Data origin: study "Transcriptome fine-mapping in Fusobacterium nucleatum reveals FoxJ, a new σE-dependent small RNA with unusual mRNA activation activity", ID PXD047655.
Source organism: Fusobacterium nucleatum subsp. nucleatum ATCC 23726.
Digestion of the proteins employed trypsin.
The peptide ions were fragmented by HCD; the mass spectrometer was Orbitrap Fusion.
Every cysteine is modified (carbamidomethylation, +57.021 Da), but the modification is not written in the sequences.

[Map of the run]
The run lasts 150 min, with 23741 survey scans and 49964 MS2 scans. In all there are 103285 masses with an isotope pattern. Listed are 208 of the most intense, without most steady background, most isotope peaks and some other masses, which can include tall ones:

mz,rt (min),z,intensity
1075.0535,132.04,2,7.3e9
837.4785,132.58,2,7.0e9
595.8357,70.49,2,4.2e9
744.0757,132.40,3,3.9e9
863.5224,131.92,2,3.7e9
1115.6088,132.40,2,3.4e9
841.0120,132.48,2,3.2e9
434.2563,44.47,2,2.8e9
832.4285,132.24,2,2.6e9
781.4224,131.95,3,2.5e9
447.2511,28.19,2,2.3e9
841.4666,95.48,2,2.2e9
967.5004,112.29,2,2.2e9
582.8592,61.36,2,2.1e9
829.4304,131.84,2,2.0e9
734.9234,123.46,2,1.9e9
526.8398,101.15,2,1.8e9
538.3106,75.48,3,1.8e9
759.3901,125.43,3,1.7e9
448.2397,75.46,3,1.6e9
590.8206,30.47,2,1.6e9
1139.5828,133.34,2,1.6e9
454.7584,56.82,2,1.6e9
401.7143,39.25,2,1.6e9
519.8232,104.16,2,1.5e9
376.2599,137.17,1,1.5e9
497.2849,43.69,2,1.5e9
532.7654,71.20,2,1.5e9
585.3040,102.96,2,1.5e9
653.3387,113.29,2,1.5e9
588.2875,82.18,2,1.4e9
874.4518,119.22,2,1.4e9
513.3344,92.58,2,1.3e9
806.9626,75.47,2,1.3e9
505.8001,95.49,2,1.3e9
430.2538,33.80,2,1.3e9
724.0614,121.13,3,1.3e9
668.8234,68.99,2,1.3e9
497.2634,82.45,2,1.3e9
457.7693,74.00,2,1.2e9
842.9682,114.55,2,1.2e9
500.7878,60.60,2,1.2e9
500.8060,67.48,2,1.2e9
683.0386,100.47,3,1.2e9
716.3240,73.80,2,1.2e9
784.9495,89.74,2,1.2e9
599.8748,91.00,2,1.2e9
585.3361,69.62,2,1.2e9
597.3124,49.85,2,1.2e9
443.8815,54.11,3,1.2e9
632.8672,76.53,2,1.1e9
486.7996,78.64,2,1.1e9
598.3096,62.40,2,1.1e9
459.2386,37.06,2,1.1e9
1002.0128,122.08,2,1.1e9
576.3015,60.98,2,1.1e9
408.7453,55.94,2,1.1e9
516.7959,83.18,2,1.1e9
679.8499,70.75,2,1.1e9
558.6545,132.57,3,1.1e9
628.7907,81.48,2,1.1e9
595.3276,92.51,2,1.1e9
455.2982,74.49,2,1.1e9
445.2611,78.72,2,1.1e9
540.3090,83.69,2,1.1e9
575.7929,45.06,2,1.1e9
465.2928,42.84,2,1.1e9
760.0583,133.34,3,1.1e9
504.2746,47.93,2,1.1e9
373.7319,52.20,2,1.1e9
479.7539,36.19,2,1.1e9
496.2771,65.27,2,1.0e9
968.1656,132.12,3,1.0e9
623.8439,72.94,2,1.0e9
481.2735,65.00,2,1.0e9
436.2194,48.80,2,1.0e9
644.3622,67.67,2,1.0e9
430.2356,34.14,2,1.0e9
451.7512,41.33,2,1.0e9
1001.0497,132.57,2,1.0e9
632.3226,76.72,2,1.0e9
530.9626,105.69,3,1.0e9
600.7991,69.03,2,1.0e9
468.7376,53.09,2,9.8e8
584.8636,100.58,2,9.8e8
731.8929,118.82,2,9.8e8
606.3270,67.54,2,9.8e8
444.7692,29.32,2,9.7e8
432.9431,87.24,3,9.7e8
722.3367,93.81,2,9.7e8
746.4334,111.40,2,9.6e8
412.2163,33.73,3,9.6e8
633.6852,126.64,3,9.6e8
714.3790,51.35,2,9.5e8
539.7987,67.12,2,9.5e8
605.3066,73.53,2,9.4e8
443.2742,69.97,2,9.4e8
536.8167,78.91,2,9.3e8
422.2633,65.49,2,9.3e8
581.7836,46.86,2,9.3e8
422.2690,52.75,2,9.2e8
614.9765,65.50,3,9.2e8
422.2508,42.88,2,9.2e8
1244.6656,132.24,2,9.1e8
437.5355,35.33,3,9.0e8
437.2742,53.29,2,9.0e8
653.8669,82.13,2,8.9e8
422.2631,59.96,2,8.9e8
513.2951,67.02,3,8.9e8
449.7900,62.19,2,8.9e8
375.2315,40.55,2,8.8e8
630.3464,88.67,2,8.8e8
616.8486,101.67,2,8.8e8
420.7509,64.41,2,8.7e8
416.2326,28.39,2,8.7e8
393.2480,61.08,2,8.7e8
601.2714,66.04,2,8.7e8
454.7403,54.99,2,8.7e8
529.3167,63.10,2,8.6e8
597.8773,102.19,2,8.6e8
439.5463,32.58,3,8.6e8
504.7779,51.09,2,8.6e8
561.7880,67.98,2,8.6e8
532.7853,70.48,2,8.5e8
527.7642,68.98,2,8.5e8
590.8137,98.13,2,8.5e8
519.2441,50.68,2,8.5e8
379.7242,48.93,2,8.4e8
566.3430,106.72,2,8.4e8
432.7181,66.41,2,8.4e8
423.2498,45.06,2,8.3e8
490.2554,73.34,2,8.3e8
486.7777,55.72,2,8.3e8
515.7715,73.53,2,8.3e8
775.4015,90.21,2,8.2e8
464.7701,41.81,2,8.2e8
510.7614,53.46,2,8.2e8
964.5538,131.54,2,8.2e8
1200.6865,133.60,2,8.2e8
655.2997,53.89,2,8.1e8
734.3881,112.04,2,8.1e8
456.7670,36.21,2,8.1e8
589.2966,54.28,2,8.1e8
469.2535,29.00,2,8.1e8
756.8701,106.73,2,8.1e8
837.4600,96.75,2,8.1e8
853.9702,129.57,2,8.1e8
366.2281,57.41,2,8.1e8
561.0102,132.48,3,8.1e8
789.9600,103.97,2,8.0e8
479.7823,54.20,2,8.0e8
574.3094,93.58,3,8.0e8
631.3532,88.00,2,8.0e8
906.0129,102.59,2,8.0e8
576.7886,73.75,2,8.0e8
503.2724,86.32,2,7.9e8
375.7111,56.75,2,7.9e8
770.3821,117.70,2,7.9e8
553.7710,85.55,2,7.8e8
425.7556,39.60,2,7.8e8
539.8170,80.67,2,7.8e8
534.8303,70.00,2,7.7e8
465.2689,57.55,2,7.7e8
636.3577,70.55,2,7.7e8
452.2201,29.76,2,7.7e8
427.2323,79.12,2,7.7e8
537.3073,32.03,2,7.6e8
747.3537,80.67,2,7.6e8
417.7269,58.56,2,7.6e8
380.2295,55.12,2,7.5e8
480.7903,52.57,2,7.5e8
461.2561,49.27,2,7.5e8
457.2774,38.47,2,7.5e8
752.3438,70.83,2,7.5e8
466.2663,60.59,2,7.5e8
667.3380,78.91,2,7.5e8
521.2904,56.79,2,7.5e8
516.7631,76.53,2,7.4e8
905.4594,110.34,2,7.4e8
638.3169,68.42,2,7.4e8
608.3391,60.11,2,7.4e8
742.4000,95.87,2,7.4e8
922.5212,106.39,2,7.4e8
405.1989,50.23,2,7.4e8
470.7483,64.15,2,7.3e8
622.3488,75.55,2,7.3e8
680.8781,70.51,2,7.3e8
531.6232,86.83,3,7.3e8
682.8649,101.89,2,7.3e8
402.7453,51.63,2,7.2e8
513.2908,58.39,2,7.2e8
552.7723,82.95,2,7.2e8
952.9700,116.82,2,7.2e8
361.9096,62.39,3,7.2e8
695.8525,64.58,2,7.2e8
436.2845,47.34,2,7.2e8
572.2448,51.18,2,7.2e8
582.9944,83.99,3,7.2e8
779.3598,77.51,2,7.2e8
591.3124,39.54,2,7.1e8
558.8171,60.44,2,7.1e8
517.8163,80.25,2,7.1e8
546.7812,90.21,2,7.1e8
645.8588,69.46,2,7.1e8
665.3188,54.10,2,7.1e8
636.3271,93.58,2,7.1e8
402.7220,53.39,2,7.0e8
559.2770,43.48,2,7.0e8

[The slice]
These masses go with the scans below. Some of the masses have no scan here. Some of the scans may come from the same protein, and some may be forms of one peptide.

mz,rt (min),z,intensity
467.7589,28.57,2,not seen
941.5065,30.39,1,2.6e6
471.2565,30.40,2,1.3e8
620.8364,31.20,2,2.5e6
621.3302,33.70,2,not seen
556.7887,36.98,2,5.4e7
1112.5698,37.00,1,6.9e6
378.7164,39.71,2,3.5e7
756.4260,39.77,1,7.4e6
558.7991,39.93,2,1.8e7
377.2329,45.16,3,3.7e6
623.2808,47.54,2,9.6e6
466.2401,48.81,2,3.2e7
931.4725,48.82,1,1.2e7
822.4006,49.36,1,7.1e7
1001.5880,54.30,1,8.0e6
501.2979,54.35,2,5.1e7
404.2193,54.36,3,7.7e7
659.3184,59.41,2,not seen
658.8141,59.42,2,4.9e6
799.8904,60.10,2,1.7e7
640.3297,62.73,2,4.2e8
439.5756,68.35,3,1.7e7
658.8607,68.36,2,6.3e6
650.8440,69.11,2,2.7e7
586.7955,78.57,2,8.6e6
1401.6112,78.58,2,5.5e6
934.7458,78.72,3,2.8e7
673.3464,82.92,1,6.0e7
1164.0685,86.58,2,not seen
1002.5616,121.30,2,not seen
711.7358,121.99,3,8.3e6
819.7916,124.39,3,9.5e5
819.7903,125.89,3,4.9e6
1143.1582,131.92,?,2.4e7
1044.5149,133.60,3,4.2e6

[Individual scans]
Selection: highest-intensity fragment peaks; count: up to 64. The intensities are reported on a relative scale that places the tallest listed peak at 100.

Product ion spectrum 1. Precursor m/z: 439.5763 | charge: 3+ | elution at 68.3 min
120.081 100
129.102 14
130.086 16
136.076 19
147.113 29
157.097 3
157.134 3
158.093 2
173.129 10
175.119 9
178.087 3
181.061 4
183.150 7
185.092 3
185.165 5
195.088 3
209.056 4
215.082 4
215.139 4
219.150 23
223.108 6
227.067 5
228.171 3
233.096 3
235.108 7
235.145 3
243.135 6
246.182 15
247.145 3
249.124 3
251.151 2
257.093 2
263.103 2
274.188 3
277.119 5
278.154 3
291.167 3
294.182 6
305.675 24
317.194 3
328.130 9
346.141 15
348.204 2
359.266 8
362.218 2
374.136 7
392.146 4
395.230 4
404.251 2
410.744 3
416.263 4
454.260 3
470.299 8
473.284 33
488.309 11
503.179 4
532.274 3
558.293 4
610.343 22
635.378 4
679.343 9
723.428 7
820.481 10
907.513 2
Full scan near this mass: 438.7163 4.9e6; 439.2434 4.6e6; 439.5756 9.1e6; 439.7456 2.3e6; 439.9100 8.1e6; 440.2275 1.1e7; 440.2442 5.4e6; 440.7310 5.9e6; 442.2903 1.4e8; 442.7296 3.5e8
Rank 1: FVYSPLHGVAAR (99%)
Peak labels:
175.119  y1
317.194  y3
416.263  y4
473.284  y5
610.343  y6
305.675  y6^2
723.428  y7
362.218  y7^2
820.481  y8
410.744  y8^2
907.513  y9
454.260  y9^2
247.145  b2
158.093  y1-NH3
219.150  a2
129.102  internal GV-CO
157.097  internal GV
185.092  internal SP
195.088  internal HG
251.151  internal LH
348.204  internal PLH
120.081  immonium F
136.076  immonium Y

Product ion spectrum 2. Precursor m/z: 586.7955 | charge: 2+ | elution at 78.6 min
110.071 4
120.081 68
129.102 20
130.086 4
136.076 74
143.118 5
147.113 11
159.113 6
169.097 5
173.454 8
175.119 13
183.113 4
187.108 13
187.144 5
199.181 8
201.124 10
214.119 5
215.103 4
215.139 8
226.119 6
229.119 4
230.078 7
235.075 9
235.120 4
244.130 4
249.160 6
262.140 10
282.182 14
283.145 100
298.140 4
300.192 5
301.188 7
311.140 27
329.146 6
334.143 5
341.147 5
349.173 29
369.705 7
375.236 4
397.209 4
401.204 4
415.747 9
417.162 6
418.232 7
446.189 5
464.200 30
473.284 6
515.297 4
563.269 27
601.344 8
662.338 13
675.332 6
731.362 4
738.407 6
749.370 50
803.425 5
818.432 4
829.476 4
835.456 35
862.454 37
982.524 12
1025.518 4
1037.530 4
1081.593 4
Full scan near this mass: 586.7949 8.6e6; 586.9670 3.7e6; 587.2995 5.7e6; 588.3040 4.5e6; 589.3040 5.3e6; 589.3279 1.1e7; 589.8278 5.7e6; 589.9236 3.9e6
Rank 1: FYISVVDSDK (99%)
Peak labels:
147.113  y1
262.140  y2
349.173  y3
464.200  y4
563.269  y5
662.338  y6
749.370  y7
862.454  y8
1025.518  y9
311.140  b2
129.102  y1-H2O
130.086  y1-NH3
244.130  y2-H2O
446.189  y4-H2O
731.362  y7-H2O
283.145  a2
159.113  internal SV-CO
169.097  internal SV-H2O
183.113  internal IS-H2O
187.108  internal SV
201.124  internal IS
215.103  internal VD
282.182  internal ISV-H2O
300.192  internal ISV
401.204  internal SVVD
417.162  internal VDSD
120.081  immonium F
136.076  immonium Y

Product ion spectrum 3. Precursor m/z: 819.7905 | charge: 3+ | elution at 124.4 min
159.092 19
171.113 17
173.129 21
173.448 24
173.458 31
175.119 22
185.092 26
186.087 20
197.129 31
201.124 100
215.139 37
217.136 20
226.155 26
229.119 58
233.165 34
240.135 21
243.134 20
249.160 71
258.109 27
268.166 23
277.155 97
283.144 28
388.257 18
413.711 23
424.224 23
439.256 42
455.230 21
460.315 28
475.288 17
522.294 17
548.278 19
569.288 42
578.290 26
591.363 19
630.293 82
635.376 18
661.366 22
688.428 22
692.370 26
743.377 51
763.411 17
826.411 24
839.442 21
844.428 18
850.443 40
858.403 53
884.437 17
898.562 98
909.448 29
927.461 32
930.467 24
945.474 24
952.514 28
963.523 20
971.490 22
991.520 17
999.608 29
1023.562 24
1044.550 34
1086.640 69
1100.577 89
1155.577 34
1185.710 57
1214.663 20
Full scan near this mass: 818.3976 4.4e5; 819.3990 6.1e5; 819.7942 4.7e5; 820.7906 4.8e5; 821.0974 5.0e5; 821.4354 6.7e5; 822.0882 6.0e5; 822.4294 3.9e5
Rank 1: DIPKN(deam)GTMITTVVSTPLLDTIVK (85%)
Peak labels:
460.315  y4
688.428  y6
898.562  y8
999.608  y9
1086.640  y10
1185.710  y11
229.119  b2
569.288  b5
858.403  b8
971.490  b9
1155.577  b11-H2O
578.290  b11-H2O^2
201.124  a2
439.256  internal PLLD
630.293  internal PKN(deam)GTM

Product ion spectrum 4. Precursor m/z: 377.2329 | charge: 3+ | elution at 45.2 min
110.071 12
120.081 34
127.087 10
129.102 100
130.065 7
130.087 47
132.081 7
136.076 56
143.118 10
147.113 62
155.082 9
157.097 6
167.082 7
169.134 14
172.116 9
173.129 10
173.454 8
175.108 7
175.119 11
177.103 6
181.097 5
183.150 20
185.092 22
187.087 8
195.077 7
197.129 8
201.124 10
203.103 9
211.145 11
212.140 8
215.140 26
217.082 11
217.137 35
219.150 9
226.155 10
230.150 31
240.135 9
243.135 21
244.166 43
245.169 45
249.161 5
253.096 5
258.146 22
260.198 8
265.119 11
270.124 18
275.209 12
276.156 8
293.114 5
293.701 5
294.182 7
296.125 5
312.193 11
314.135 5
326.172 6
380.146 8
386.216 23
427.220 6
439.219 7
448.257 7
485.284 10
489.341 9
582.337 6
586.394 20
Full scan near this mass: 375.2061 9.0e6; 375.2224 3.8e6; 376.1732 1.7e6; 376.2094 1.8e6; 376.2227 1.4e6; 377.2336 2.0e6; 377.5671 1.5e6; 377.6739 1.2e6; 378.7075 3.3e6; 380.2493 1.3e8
Rank 1: LETTVPITKK (99%)
Peak labels:
147.113  y1
275.209  y2
489.341  y4
586.394  y5
293.701  y5^2
243.135  b2
129.102  y1-H2O
130.087  y1-NH3
326.172  b3-H2O
427.220  b4-H2O
215.140  a2
294.182  internal PIT-H2O
312.193  internal PIT

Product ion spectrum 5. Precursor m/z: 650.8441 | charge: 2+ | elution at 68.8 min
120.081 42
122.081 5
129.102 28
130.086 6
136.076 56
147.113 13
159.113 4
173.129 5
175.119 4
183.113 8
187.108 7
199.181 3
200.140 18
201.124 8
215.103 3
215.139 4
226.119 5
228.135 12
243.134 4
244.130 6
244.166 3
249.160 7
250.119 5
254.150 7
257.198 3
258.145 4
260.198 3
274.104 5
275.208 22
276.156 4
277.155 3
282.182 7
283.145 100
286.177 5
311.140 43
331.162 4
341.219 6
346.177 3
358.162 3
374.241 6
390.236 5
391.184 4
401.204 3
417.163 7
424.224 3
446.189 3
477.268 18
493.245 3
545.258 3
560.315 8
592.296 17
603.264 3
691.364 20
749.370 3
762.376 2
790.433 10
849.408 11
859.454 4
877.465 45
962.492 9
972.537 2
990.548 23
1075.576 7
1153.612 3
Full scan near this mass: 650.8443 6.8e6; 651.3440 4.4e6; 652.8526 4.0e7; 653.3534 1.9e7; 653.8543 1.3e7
Relative to scan 2, the neutral mass is about 128.10 Da heavier. Shared peaks include that scan's b2 and y1. Moved by the same mass: scan 2's y2 to 390.236 (y3 here), y3 to 477.268 (y4 here), y4 to 592.296 (y5 here), y5 to 691.364 (y6 here), y6 to 790.433 (y7 here).
Rank 1: FYISVVDSDKK (99%)
Peak labels:
147.113  y1
275.208  y2
390.236  y3
477.268  y4
592.296  y5
691.364  y6
790.433  y7
877.465  y8
990.548  y9
1153.612  y10
311.140  b2
424.224  b3
129.102  y1-H2O
130.086  y1-NH3
257.198  y2-H2O
859.454  y8-H2O
972.537  y9-H2O
493.245  b4-H2O
283.145  a2
159.113  internal SV-CO
173.129  internal IS-CO
183.113  internal IS-H2O
187.108  internal SV
201.124  internal IS
215.103  internal VD
244.130  internal DK
249.160  internal YI-CO
277.155  internal YI
286.177  internal SVV
331.162  internal SDK
401.204  internal SVVD
417.163  internal VDSD
446.189  internal DSDK
120.081  immonium F
136.076  immonium Y

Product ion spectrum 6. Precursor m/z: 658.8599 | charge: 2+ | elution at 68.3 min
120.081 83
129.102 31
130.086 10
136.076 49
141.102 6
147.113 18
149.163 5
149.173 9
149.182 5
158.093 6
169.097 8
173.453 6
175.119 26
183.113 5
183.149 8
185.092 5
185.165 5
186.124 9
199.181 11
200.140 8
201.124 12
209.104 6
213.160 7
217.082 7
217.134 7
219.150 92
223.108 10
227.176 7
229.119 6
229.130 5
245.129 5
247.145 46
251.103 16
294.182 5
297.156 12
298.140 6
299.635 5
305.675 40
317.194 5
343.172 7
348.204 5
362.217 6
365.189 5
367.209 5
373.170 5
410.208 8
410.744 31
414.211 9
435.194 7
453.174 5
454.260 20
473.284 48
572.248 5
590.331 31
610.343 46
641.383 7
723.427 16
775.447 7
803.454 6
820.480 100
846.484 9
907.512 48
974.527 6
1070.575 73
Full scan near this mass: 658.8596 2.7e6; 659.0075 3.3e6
Same neutral mass as scan 1, at another charge and at about the same time. Recurring here: that scan's y6, y6^2, y7, y7^2, y8, y8^2, y9 and y9^2.
Rank 1: FVYSPLHGVAAR (99%)
Peak labels:
175.119  y1
317.194  y3
473.284  y5
610.343  y6
305.675  y6^2
723.427  y7
362.217  y7^2
820.480  y8
410.744  y8^2
907.512  y9
454.260  y9^2
1070.575  y10
247.145  b2
410.208  b3
158.093  y1-NH3
803.454  y8-NH3
219.150  a2
185.092  internal SP
223.108  internal YS-CO
251.103  internal YS
348.204  internal PLH
120.081  immonium F
136.076  immonium Y

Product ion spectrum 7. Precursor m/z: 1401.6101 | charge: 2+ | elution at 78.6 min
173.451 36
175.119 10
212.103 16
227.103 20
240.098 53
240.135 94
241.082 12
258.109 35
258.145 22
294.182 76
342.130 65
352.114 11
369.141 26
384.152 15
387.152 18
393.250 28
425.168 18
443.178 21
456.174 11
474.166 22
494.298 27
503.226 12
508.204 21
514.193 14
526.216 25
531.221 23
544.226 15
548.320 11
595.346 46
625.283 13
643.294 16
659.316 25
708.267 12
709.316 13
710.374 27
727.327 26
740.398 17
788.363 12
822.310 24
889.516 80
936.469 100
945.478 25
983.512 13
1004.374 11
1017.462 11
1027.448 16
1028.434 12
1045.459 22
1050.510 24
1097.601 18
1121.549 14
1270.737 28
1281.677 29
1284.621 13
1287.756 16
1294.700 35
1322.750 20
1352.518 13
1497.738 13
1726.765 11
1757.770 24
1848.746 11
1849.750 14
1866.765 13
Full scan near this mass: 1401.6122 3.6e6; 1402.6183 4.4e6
Rank 1: EQEKPDGNFPTCDYANPEDTTVFK (98%)
Peak labels:
294.182  y2
393.250  y3
494.298  y4
595.346  y5
710.374  y6
936.469  y8
1050.510  y9
1121.549  y10
1284.621  y11
1757.770  y15
258.109  b2
387.152  b3
727.327  b6
1045.459  b9
1866.765  b16
240.098  b2-H2O
241.082  b2-NH3
369.141  b3-H2O
709.316  b6-H2O
1027.448  b9-H2O
1028.434  b9-NH3
1848.746  b16-H2O
1849.750  b16-NH3
1017.462  a9
212.103  internal NP
227.103  internal PE
240.135  internal EK-H2O
258.145  internal EK
342.130  internal PED
384.152  internal PDGN
443.178  internal PEDT
456.174  internal NPED
474.166  internal PTCD
531.221  internal PDGNF
544.226  internal PEDTT
643.294  internal PEDTTV
708.267  internal PTCDYA

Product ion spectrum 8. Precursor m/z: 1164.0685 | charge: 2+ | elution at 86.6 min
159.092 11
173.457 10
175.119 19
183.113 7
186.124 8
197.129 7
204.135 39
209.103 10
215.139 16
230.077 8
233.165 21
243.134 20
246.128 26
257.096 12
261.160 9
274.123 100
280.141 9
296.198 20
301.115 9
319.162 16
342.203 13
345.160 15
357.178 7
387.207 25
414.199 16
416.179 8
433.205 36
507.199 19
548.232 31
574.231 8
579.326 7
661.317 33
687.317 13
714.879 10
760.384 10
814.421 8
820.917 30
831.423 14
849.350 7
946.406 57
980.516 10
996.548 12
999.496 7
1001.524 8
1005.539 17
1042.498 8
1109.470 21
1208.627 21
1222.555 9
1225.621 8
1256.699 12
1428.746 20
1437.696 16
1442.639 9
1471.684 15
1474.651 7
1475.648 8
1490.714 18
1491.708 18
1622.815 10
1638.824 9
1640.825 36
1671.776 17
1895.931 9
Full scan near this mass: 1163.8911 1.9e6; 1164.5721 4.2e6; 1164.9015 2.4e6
Rank 1: ICIANDPDGDRVGLAVLDNDGK (99%)
Peak labels:
204.135  y2
319.162  y3
433.205  y4
548.232  y5
661.317  y6
760.384  y7
831.423  y8
1001.524  y10
1256.699  y12
1428.746  y14
714.879  y14^2
1640.825  y16
820.917  y16^2
274.123  b2
387.207  b3
687.317  b6
186.124  y2-H2O
416.179  y4-NH3
1622.815  y16-H2O
246.128  a2
230.077  internal ND
301.115  internal AND
345.160  internal CIA
414.199  internal IAND

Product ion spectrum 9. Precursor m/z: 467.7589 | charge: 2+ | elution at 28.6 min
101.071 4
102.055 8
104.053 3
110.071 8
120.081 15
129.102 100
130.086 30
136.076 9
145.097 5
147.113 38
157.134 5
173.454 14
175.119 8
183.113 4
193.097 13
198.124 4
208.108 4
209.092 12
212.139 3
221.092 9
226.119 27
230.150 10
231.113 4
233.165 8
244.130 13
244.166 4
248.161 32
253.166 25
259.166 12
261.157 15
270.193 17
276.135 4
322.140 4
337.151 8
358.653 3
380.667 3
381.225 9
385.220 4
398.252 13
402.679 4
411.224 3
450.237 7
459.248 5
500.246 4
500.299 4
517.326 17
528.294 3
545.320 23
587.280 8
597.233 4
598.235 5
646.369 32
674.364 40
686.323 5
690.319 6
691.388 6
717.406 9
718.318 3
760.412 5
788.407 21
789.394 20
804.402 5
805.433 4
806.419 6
Rank 1: IRQFENK (99%)
Peak labels:
147.113  y1
261.157  y2
270.193  b2
398.252  b3
545.320  b4
674.364  b5
788.407  b6
129.102  y1-H2O
130.086  y1-NH3
244.130  y2-NH3
804.402  y6-NH3
253.166  b2-NH3
381.225  b3-NH3
528.294  b4-NH3
517.326  a4
646.369  a5
760.412  a6
459.248  parent-NH3^2
101.071  immonium Q
102.055  immonium E
120.081  immonium F

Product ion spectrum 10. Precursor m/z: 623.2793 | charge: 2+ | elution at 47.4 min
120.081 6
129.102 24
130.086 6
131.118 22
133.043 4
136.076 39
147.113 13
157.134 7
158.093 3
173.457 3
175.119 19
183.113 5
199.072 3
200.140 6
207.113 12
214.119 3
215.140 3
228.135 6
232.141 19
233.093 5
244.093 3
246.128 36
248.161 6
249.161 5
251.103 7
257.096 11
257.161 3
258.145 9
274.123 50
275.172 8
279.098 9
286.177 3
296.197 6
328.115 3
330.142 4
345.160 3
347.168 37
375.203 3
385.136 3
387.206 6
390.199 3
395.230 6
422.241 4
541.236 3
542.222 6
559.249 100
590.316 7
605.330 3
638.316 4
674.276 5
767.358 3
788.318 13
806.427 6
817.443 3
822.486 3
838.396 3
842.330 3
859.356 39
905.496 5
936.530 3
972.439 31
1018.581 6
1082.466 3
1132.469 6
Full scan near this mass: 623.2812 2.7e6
Relative to scan 8, this peptide measures about 1081.58 Da lighter. Recurring here: scan 8's b2 and b3. Shifted by that mass: that scan's y12 to 175.119 (y1 here), y14 to 347.168 (y3 here), y16 to 559.249 (y5 here).
Rank 1: ICIANDPDGDR (99%)
Peak labels:
175.119  y1
347.168  y3
559.249  y5
674.276  y6
788.318  y7
859.356  y8
972.439  y9
1132.469  y10
274.123  b2
387.206  b3
158.093  y1-NH3
330.142  y3-NH3
541.236  y5-H2O
542.222  y5-NH3
842.330  y8-NH3
246.128  a2
328.115  internal DPD
345.160  internal CIA
385.136  internal DPDG
133.043  immonium C(cam)
Likely interfering peptide: YDEAESEFQK, charge 2, m/z 623.27; its peaks: y1 147.113, y2 275.172, b2 279.098, y3 422.241, y5 638.316, y6 767.358, y7 838.396, y9 1082.466

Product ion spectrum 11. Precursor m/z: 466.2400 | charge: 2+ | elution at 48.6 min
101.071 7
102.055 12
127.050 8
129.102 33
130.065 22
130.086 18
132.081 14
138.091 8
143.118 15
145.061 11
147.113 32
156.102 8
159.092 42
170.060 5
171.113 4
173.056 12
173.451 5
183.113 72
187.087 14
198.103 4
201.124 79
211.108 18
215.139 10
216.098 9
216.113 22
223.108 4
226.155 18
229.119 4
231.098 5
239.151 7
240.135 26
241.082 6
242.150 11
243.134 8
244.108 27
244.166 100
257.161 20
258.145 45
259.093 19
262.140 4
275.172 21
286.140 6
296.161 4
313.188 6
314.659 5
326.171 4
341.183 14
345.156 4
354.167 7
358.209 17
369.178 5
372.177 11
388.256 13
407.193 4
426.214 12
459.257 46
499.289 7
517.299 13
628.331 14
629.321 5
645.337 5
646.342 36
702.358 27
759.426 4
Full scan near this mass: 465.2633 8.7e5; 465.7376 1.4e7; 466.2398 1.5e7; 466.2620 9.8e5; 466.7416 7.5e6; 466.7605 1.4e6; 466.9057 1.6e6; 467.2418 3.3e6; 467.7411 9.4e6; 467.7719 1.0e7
Rank 1: DGLEEIQK (99%)
Peak labels:
147.113  y1
275.172  y2
388.256  y3
517.299  y4
646.342  y5
759.426  y6
173.056  b2
286.140  b3
129.102  y1-H2O
130.086  y1-NH3
257.161  y2-H2O
499.289  y4-H2O
628.331  y5-H2O
629.321  y5-NH3
145.061  a2
258.145  a3
354.167  internal LEE-H2O
372.177  internal LEE
101.071  immonium Q
102.055  immonium E
Likely interfering peptide: EVGWTNPK, charge 2, m/z 465.74; its peaks: b2 229.119, y2 244.166, y3 358.209, y4 459.257, y5 645.337, y6 702.358

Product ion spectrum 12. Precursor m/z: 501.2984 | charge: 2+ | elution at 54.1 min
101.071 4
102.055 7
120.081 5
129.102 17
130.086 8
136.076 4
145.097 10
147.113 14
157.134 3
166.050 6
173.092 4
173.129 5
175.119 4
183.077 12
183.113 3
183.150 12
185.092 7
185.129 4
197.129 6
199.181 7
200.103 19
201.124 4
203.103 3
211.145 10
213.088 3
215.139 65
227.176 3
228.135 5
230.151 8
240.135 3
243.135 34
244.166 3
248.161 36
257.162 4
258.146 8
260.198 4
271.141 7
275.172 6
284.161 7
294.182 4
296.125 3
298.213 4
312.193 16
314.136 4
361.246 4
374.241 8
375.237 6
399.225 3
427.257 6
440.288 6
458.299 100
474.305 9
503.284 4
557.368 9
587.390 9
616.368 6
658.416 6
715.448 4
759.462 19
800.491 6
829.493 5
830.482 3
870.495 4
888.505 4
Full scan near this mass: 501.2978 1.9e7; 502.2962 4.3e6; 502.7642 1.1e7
Compared with scan 4, the neutral mass is about 128.09 Da lighter. The peaks in common include that scan's b2 and y1. Moved by the same mass: scan 4's y4 to 361.246 (y3 here), y5 to 458.299 (y4 here).
Rank 1: LETTVPITK (99%)
Peak labels:
147.113  y1
248.161  y2
361.246  y3
458.299  y4
557.368  y5
658.416  y6
759.462  y7
888.505  y8
243.135  b2
129.102  y1-H2O
130.086  y1-NH3
230.151  y2-H2O
440.288  y4-H2O
870.495  y8-H2O
215.139  a2
173.129  internal TV-CO
183.113  internal TV-H2O
183.150  internal PI-CO
185.092  internal TT-H2O
197.129  internal VP
201.124  internal TV
203.103  internal TT
211.145  internal PI
294.182  internal PIT-H2O
312.193  internal PIT
399.225  internal TTVP
102.055  immonium E

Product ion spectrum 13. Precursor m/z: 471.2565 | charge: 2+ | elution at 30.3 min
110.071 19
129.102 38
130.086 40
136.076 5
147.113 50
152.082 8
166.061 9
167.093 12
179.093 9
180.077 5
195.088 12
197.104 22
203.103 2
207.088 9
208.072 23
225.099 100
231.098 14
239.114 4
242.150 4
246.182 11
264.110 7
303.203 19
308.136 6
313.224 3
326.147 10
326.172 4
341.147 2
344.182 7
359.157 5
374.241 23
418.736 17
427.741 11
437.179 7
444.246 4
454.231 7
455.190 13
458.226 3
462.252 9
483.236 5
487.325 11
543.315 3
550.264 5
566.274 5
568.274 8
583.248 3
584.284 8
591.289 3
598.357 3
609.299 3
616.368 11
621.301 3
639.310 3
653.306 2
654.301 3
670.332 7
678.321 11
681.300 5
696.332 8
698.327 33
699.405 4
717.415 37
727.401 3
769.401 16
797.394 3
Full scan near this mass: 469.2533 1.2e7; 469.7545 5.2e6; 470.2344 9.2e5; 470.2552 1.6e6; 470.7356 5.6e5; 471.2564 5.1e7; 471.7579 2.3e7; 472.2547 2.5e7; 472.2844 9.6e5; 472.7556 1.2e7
Rank 1: SHTEIAGVK (99%)
Peak labels:
147.113  y1
246.182  y2
303.203  y3
374.241  y4
487.325  y5
616.368  y6
717.415  y7
427.741  y8^2
225.099  b2
326.147  b3
455.190  b4
568.274  b5
639.310  b6
696.332  b7
129.102  y1-H2O
130.086  y1-NH3
598.357  y6-H2O
699.405  y7-H2O
418.736  y8-H2O^2
207.088  b2-H2O
308.136  b3-H2O
437.179  b4-H2O
550.264  b5-H2O
621.301  b6-H2O
678.321  b7-H2O
197.104  a2
462.252  parent-H2O^2
203.103  internal TE-CO
231.098  internal TE
239.114  internal HT
242.150  internal IAG
326.172  internal TEI-H2O
344.182  internal TEI
110.071  immonium H
Likely interfering peptide: RYYTNVK, charge 2, m/z 472.25; its peaks: b3 483.236, b4 584.284, b5 698.327, b6 797.394

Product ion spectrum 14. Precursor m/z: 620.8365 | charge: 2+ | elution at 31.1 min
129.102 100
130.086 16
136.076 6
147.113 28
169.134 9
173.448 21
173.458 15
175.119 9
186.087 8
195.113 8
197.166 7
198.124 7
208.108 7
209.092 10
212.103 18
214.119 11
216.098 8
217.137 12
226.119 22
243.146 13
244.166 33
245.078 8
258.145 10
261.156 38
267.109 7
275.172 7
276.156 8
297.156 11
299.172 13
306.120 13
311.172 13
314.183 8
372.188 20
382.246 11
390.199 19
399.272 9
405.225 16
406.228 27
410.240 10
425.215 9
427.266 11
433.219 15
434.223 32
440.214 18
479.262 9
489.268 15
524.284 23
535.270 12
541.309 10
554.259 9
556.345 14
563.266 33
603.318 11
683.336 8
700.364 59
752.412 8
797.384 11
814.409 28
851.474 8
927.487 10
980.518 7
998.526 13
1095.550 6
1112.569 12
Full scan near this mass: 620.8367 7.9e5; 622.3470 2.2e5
Rank 1: KNAINPNVENK (99%)
Peak labels:
147.113  y1
261.156  y2
390.199  y3
489.268  y4
700.364  y6
814.409  y7
927.487  y8
998.526  y9
1112.569  y10
243.146  b2
314.183  b3
427.266  b4
541.309  b5
752.412  b7
851.474  b8
980.518  b9
129.102  y1-H2O
130.086  y1-NH3
372.188  y3-H2O
683.336  y6-NH3
797.384  y7-NH3
1095.550  y10-NH3
226.119  b2-NH3
297.156  b3-NH3
410.240  b4-NH3
524.284  b5-NH3
311.172  b6-NH3^2
399.272  a4
186.087  internal NA
212.103  internal NP
214.119  internal NV
299.172  internal NAI
425.215  internal NPNV
440.214  internal PNVE
554.259  internal PNVEN

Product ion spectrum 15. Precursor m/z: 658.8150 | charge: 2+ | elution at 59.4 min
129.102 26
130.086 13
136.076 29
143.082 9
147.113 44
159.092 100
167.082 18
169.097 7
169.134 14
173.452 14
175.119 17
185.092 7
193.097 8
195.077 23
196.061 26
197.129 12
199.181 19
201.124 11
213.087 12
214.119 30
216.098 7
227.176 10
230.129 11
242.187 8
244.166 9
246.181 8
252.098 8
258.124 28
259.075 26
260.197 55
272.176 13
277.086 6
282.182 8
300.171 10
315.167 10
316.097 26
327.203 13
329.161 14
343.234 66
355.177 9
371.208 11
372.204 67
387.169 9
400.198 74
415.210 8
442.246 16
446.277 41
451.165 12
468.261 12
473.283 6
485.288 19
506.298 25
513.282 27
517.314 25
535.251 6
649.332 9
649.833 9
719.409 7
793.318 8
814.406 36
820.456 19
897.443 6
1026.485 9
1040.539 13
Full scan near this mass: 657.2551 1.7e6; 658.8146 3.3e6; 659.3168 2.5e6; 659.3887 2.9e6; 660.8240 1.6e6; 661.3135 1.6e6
Rank 1: EM(ox)GYTNVYPVK (99%)
Peak labels:
147.113  y1
246.181  y2
343.234  y3
506.298  y4
719.409  y6
820.456  y7
1040.539  y9
277.086  b2
129.102  y1-H2O
130.086  y1-NH3
213.087  b2-CH4SO
259.075  b2-H2O
316.097  b3-H2O
793.318  b7-H2O
315.167  internal TNV
136.076  immonium Y

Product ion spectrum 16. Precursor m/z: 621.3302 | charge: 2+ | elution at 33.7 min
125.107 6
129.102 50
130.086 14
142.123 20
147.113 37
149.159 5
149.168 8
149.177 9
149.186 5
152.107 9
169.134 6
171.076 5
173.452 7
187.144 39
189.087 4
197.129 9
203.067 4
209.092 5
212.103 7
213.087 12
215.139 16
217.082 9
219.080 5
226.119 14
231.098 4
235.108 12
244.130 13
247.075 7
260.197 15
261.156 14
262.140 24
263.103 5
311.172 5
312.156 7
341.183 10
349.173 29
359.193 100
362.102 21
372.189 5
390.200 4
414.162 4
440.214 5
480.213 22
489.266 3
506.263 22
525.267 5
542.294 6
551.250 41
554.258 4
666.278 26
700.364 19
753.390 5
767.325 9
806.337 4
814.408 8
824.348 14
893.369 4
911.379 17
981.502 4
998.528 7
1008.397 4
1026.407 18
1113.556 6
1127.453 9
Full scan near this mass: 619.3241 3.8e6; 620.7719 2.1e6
Rank 1: KNAINPDVENK (90%)
Peak labels:
147.113  y1
261.156  y2
390.200  y3
489.266  y4
1113.556  y10
753.390  b7
981.502  b9
129.102  y1-H2O
130.086  y1-NH3
244.130  y2-NH3
372.189  y3-H2O
226.119  b2-NH3
311.172  b6-NH3^2

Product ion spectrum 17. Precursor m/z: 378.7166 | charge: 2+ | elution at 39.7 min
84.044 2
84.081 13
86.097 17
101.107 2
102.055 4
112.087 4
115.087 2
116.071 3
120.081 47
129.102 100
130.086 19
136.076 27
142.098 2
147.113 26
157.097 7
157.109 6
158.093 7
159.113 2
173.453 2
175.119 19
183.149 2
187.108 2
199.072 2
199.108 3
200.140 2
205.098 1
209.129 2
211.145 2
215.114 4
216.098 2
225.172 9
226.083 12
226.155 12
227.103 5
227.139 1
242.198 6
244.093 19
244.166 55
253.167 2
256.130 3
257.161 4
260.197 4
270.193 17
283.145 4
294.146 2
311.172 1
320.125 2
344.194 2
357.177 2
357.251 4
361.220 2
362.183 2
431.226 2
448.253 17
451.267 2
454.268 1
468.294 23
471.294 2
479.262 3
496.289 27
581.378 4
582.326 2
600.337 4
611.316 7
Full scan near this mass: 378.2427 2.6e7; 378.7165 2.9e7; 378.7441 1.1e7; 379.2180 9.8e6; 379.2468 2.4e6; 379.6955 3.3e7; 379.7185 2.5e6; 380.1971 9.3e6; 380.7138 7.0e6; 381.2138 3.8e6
Rank 1: GVENLPK (90%)
Peak labels:
147.113  y1
244.166  y2
357.251  y3
471.294  y4
600.337  y5
157.097  b2
130.086  y1-NH3
226.155  y2-H2O
227.139  y2-NH3
454.268  y4-NH3
582.326  y5-H2O
129.102  a2
183.149  internal LP-CO
211.145  internal LP
216.098  internal EN-CO
226.083  internal EN-H2O
244.093  internal EN
357.177  internal ENL
84.044  immonium E-H2O
84.081  immonium K-NH3
86.097  immonium L/I
101.107  immonium K
102.055  immonium E

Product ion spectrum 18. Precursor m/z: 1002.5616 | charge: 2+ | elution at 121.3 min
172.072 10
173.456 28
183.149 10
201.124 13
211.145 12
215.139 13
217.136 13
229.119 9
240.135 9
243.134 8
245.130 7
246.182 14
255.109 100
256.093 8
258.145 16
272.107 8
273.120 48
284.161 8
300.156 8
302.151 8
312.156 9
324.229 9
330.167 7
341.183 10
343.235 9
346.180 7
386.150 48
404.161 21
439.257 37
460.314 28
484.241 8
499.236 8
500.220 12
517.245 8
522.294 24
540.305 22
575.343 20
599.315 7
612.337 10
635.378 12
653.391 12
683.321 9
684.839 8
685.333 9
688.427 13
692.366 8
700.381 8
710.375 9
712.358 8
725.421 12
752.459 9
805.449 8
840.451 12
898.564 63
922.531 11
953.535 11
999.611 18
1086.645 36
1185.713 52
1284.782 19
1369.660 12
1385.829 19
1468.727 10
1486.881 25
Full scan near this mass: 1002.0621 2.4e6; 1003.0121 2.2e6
Rank 1: NGTMITTVVSTPLLDTIVK as its M+1 isotope (99%)
Peak labels:
246.182  y2
460.314  y4
575.343  y5
688.427  y6
898.564  y8
999.611  y9
1086.645  y10
1185.713  y11
1284.782  y12
1385.829  y13
1486.881  y14
172.072  b2
273.120  b3
404.161  b4
517.245  b5
255.109  b3-H2O
256.093  b3-NH3
386.150  b4-H2O
499.236  b5-H2O
500.220  b5-NH3
183.149  internal PL-CO
201.124  internal TV
211.145  internal PL
215.139  internal IT
229.119  internal LD
312.156  internal LDT-H2O
324.229  internal PLL
330.167  internal LDT
346.180  internal TMI
439.257  internal PLLD
540.305  internal PLLDT
653.391  internal PLLDTI

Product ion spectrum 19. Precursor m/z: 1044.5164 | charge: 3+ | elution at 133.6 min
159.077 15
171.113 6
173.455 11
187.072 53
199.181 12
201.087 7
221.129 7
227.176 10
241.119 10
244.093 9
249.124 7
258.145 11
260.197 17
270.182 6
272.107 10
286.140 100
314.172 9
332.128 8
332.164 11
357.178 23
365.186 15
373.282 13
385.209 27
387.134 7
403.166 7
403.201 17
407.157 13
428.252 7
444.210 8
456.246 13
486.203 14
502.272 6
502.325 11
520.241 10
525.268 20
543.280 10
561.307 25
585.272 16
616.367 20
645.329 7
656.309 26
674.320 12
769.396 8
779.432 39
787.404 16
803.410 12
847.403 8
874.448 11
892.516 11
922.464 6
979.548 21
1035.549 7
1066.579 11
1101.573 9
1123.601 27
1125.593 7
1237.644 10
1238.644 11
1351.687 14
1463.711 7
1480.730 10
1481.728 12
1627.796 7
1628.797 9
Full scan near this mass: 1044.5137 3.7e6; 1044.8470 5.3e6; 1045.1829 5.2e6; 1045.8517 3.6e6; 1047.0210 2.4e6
Rank 1: DAVVASMIIAEMATTFENNGSSIYNEIIK (99%)
Peak labels:
260.197  y2
373.282  y3
502.325  y4
616.367  y5
779.432  y6
892.516  y7
979.548  y8
1066.579  y9
1123.601  y10
1237.644  y11
1351.687  y12
1480.730  y13
1627.796  y14
187.072  b2
286.140  b3
385.209  b4
456.246  b5
543.280  b6
674.320  b7
787.404  b8
1463.711  y13-NH3
525.268  b6-H2O
656.309  b7-H2O
769.396  b8-H2O
159.077  a2
258.145  a3
428.252  a5
171.113  internal AV
201.087  internal AE
221.129  internal TF-CO
244.093  internal EN
249.124  internal TF
270.182  internal AVV
314.172  internal IAE
332.128  internal AEM
332.164  internal SMI
357.178  internal NEI
403.166  internal AEMA
403.201  internal ASMI
407.157  internal YNE
520.241  internal IYNE
1238.644  y11 isotope
1481.728  y13 isotope
1628.797  y14 isotope
Likely interfering peptide: LIDEVGAENIAYVCLAVTVNLAGGQPVSMK, charge 3, m/z 1044.54; its peaks: b2 227.176, y3 365.186, y5 561.307, y8 803.410, y9 874.448, y11 1101.573

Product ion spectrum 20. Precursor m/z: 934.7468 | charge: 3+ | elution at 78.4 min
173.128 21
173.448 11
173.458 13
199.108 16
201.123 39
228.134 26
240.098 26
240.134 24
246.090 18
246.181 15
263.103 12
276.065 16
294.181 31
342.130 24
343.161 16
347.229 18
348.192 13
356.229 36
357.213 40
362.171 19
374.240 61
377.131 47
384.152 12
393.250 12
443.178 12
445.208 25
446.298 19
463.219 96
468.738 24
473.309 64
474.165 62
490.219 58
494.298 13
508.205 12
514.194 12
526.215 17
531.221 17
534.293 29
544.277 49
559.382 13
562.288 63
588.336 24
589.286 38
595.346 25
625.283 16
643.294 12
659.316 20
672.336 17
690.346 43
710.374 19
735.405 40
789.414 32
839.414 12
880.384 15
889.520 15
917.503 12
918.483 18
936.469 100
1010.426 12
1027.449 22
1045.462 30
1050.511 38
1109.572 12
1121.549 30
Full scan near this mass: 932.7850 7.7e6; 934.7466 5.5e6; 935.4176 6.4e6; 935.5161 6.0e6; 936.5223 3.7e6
Same neutral mass as scan 7, in a different charge state and at about the same time. Recurring here: that scan's y2, y3, y4, y5, y6, y8, y9 and y10.
Rank 1: EQEKPDGNFPTCDYANPEDTTVFK (90%)
Peak labels:
294.181  y2
393.250  y3
494.298  y4
595.346  y5
710.374  y6
839.414  y7
936.469  y8
468.738  y8^2
1050.511  y9
1121.549  y10
1045.462  b9
240.098  b2-H2O
880.384  b8-H2O
1027.449  b9-H2O
342.130  internal PED
348.192  internal TVF
384.152  internal PDGN
443.178  internal PEDT
474.165  internal PTCD
531.221  internal PDGNF
643.294  internal PEDTTV

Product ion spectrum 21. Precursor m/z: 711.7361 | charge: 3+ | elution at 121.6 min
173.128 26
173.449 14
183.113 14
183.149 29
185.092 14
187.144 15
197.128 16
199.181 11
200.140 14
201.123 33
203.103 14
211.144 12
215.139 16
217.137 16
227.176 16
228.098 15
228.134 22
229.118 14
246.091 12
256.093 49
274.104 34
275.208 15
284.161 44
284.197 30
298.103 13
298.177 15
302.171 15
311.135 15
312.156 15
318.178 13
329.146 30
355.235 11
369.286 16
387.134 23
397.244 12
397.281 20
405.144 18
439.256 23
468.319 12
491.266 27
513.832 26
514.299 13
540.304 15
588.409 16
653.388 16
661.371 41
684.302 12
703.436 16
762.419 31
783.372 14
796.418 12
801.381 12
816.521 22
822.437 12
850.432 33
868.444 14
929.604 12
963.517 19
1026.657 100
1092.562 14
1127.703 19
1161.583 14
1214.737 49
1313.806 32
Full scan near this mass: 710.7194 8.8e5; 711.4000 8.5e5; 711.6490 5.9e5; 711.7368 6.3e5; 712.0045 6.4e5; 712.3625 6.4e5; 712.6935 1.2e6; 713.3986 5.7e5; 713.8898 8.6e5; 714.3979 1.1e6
Rank 1: N(deam)GTMITTVVSTPLLDTIVKK as its M+1 isotope (90%)
Peak labels:
275.208  y2
588.409  y5
703.436  y6
816.521  y7
929.604  y8
1026.657  y9
513.832  y9^2
1127.703  y10
1214.737  y11
1313.806  y12
274.104  b3
405.144  b4
256.093  b3-H2O
387.134  b4-H2O
801.381  b8-H2O
284.161  internal TTV-H2O
302.171  internal TTV
439.256  internal PLLD
540.304  internal PLLDT
653.388  internal PLLDTI

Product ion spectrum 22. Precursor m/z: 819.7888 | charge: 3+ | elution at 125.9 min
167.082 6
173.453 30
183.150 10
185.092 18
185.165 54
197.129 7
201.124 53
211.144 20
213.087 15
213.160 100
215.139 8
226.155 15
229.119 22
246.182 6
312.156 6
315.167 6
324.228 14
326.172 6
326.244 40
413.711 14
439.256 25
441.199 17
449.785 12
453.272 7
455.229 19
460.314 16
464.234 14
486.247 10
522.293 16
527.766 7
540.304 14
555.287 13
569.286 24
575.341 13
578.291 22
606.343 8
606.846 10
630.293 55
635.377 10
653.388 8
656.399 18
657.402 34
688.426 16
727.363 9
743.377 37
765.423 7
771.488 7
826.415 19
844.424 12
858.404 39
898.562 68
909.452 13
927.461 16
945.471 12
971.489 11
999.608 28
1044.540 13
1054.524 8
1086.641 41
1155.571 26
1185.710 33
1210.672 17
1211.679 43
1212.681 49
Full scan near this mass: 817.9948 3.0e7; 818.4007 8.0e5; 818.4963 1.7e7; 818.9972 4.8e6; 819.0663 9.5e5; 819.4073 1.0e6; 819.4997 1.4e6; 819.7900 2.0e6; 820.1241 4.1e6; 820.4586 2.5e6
The same precursor as scan 3, but 2 min later. Shared peaks include scan 3's b8, b9, y4, y6, y8, y9, y10 and y11.
Rank 1: DIPKN(deam)GTMITTVVSTPLLDTIVK (95%)
Peak labels:
246.182  y2
460.314  y4
575.341  y5
688.426  y6
898.562  y8
449.785  y8^2
999.608  y9
1086.641  y10
1185.710  y11
229.119  b2
326.172  b3
727.363  b7
858.404  b8
971.489  b9
486.247  b9^2
1054.524  b10-H2O
527.766  b10-H2O^2
1155.571  b11-H2O
578.291  b11-H2O^2
201.124  a2
324.228  internal PLL
439.256  internal PLLD
540.304  internal PLLDT
630.293  internal PKN(deam)GTM
653.388  internal PLLDTI

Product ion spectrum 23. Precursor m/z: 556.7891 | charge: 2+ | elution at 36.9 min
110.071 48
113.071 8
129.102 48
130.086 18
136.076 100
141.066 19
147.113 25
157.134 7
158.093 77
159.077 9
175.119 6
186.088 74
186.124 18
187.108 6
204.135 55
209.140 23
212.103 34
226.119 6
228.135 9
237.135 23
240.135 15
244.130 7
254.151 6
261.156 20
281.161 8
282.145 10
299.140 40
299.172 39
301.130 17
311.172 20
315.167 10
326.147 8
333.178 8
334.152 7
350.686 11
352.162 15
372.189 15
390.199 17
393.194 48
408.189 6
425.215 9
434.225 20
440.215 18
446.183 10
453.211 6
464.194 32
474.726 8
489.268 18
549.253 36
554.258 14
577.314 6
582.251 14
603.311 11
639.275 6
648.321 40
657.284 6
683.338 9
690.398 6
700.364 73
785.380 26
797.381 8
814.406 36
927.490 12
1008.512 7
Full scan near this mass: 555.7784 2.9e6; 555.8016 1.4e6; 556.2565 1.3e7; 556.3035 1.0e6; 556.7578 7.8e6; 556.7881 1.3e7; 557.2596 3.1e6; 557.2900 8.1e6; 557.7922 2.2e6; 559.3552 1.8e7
Compared with scan 14, the neutral mass is about 128.09 Da lighter. Shared peaks include scan 14's y1, y2, y3, y4, y6, y7 and y8. Moved by the same mass: scan 14's b3 to 186.088 (b2 here), b4 to 299.172 (b3 here).
Rank 1: NAINPNVENK (99%)
Peak labels:
147.113  y1
261.156  y2
390.199  y3
489.268  y4
603.311  y5
700.364  y6
350.686  y6^2
814.406  y7
927.490  y8
186.088  b2
299.172  b3
129.102  y1-H2O
130.086  y1-NH3
244.130  y2-NH3
372.189  y3-H2O
683.338  y6-NH3
797.381  y7-NH3
281.161  b3-H2O
282.145  b3-NH3
158.093  a2
311.172  internal PNV
326.147  internal NPN
425.215  internal NPNV
440.215  internal PNVE
554.258  internal PNVEN

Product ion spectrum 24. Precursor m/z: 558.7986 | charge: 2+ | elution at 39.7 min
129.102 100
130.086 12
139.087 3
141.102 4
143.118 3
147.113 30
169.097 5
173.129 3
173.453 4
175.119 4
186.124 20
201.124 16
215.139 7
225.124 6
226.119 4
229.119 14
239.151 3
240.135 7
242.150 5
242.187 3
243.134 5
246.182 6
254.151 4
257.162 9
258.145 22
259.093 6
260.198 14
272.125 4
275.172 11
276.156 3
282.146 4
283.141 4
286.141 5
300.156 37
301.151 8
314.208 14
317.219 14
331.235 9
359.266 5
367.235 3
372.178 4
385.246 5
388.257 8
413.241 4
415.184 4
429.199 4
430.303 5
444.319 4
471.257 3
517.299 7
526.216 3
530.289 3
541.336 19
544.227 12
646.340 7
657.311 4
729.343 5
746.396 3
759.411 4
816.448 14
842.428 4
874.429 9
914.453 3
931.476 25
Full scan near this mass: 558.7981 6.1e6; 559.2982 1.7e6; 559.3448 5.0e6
Against scan 11, the neutral mass is about 185.12 Da heavier. Recurring here: that scan's y1, y2, y3, y4 and y5. Shifted by that mass: scan 11's b3 to 471.257 (b5 here).
Rank 1: GKDGLEEIQK (99%)
Peak labels:
147.113  y1
275.172  y2
388.257  y3
517.299  y4
646.340  y5
816.448  y7
931.476  y8
530.289  y9^2
186.124  b2
301.151  b3
471.257  b5
729.343  b7
842.428  b8
129.102  y1-H2O
130.086  y1-NH3
257.162  y2-H2O
258.145  y2-NH3
914.453  y8-NH3
169.097  b2-NH3
283.141  b3-H2O
282.146  internal GLE-H2O
286.141  internal DGL
300.156  internal GLE
372.178  internal LEE
415.184  internal DGLE
429.199  internal GLEE

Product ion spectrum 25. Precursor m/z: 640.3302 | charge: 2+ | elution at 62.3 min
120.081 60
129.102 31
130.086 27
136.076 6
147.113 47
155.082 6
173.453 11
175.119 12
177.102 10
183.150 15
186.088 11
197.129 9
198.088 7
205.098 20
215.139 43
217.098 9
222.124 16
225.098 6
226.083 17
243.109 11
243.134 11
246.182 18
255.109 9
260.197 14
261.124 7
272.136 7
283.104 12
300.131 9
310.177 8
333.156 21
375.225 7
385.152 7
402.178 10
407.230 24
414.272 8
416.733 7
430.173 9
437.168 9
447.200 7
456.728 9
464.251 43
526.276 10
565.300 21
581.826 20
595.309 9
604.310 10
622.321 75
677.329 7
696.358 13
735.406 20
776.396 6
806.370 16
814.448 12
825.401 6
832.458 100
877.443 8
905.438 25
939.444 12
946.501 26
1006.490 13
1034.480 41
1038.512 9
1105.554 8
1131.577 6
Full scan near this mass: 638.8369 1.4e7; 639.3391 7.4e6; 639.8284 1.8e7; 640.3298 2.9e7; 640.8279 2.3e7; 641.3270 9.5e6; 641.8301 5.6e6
Rank 1: LDDRYIEEVK (90%)
Peak labels:
147.113  y1
246.182  y2
375.225  y3
526.276  y8^2
776.396  b6
905.438  b7
1034.480  b8
129.102  y1-H2O
130.086  y1-NH3
877.443  a7
1006.490  a8
136.076  immonium Y
Likely interfering peptide: FGQNPIGTGPYK, charge 2, m/z 639.83; its peaks: b2 205.098, y2 310.177, b3 333.156, y3 407.230, b4 447.200, y4 464.251, y5 565.300, y6 622.321, y7 735.406, y8 832.458, y9 946.501, y11 1131.577

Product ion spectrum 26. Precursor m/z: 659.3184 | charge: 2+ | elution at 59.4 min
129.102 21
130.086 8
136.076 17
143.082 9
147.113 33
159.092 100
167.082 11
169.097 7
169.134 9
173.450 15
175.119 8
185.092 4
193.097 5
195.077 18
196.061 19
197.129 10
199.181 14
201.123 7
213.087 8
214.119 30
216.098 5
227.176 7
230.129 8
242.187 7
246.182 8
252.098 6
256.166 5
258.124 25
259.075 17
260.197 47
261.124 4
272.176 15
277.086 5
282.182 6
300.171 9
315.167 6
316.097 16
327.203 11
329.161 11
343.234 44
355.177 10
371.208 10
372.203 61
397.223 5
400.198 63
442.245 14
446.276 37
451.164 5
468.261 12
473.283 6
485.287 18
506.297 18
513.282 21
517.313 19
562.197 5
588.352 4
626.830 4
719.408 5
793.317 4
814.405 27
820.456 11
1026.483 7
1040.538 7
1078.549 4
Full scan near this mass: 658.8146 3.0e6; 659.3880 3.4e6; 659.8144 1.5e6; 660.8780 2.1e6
Rank 1: EM(ox)GYTNVYPVK as its M+1 isotope (99%)
Peak labels:
147.113  y1
246.182  y2
343.234  y3
506.297  y4
719.408  y6
820.456  y7
1040.538  y9
277.086  b2
129.102  y1-H2O
130.086  y1-NH3
213.087  b2-CH4SO
259.075  b2-H2O
316.097  b3-H2O
793.317  b7-H2O
136.076  immonium Y

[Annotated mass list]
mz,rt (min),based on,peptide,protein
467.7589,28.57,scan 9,IRQFENK,pgm
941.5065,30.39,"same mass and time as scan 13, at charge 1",SHTEIAGVK,pgm
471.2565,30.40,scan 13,SHTEIAGVK,pgm
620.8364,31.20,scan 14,KNAINPNVENK,pgm
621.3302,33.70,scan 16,KNAINPDVENK,pgm (or a close relative)
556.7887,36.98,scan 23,NAINPNVENK,pgm
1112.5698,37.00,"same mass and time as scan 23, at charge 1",NAINPNVENK,pgm
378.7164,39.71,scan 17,GVENLPK,pgm
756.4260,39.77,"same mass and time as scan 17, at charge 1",GVENLPK,pgm
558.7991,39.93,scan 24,GKDGLEEIQK,pgm
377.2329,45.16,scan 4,LETTVPITKK,pgm
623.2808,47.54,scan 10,ICIANDPDGDR,pgm
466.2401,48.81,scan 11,DGLEEIQK,pgm
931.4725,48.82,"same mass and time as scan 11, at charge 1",DGLEEIQK,pgm
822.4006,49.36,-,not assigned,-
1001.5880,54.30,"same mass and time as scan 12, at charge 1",LETTVPITK,pgm
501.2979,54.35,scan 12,LETTVPITK,pgm
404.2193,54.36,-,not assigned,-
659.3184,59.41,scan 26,EM(ox)GYTNVYPVK as its M+1 isotope,pgm
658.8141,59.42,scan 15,EM(ox)GYTNVYPVK,pgm
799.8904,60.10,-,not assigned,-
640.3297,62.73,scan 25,LDDRYIEEVK,pgm
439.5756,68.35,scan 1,FVYSPLHGVAAR,pgm
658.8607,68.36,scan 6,FVYSPLHGVAAR,pgm
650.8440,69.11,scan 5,FYISVVDSDKK,pgm
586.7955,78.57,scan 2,FYISVVDSDK,pgm
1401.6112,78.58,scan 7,EQEKPDGNFPTCDYANPEDTTVFK,pgm
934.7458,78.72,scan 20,EQEKPDGNFPTCDYANPEDTTVFK,pgm
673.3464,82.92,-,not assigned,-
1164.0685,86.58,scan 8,ICIANDPDGDRVGLAVLDNDGK,pgm
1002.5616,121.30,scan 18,NGTMITTVVSTPLLDTIVK as its M+1 isotope,pgm
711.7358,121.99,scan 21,N(deam)GTMITTVVSTPLLDTIVKK as its M+1 isotope,pgm
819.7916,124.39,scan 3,DIPKN(deam)GTMITTVVSTPLLDTIVK,pgm
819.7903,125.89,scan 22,DIPKN(deam)GTMITTVVSTPLLDTIVK,pgm
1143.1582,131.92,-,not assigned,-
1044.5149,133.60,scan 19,DAVVASMIIAEMATTFENNGSSIYNEIIK,pgm

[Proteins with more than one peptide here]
- Scans 1, 2, 3, 4, 5, 6, 7, 8, 9, 10, 11, 12, 13, 14, 15, 16, 17, 18, 19, 20, 21, 22, 23, 24, 25 and 26: 22 peptides of Phosphoglucomutase/phosphomannomutase, alpha/beta/alpha domain II (pgm, D5RAG9). These scans cover residues 225-245, 250-261, 269-303, 316-337, 360-383, 402-408, 434-462, 471-490, 499-507, 517-523 and 550-560 of its 580 residues. 1 of the peptides could also come from a close relative.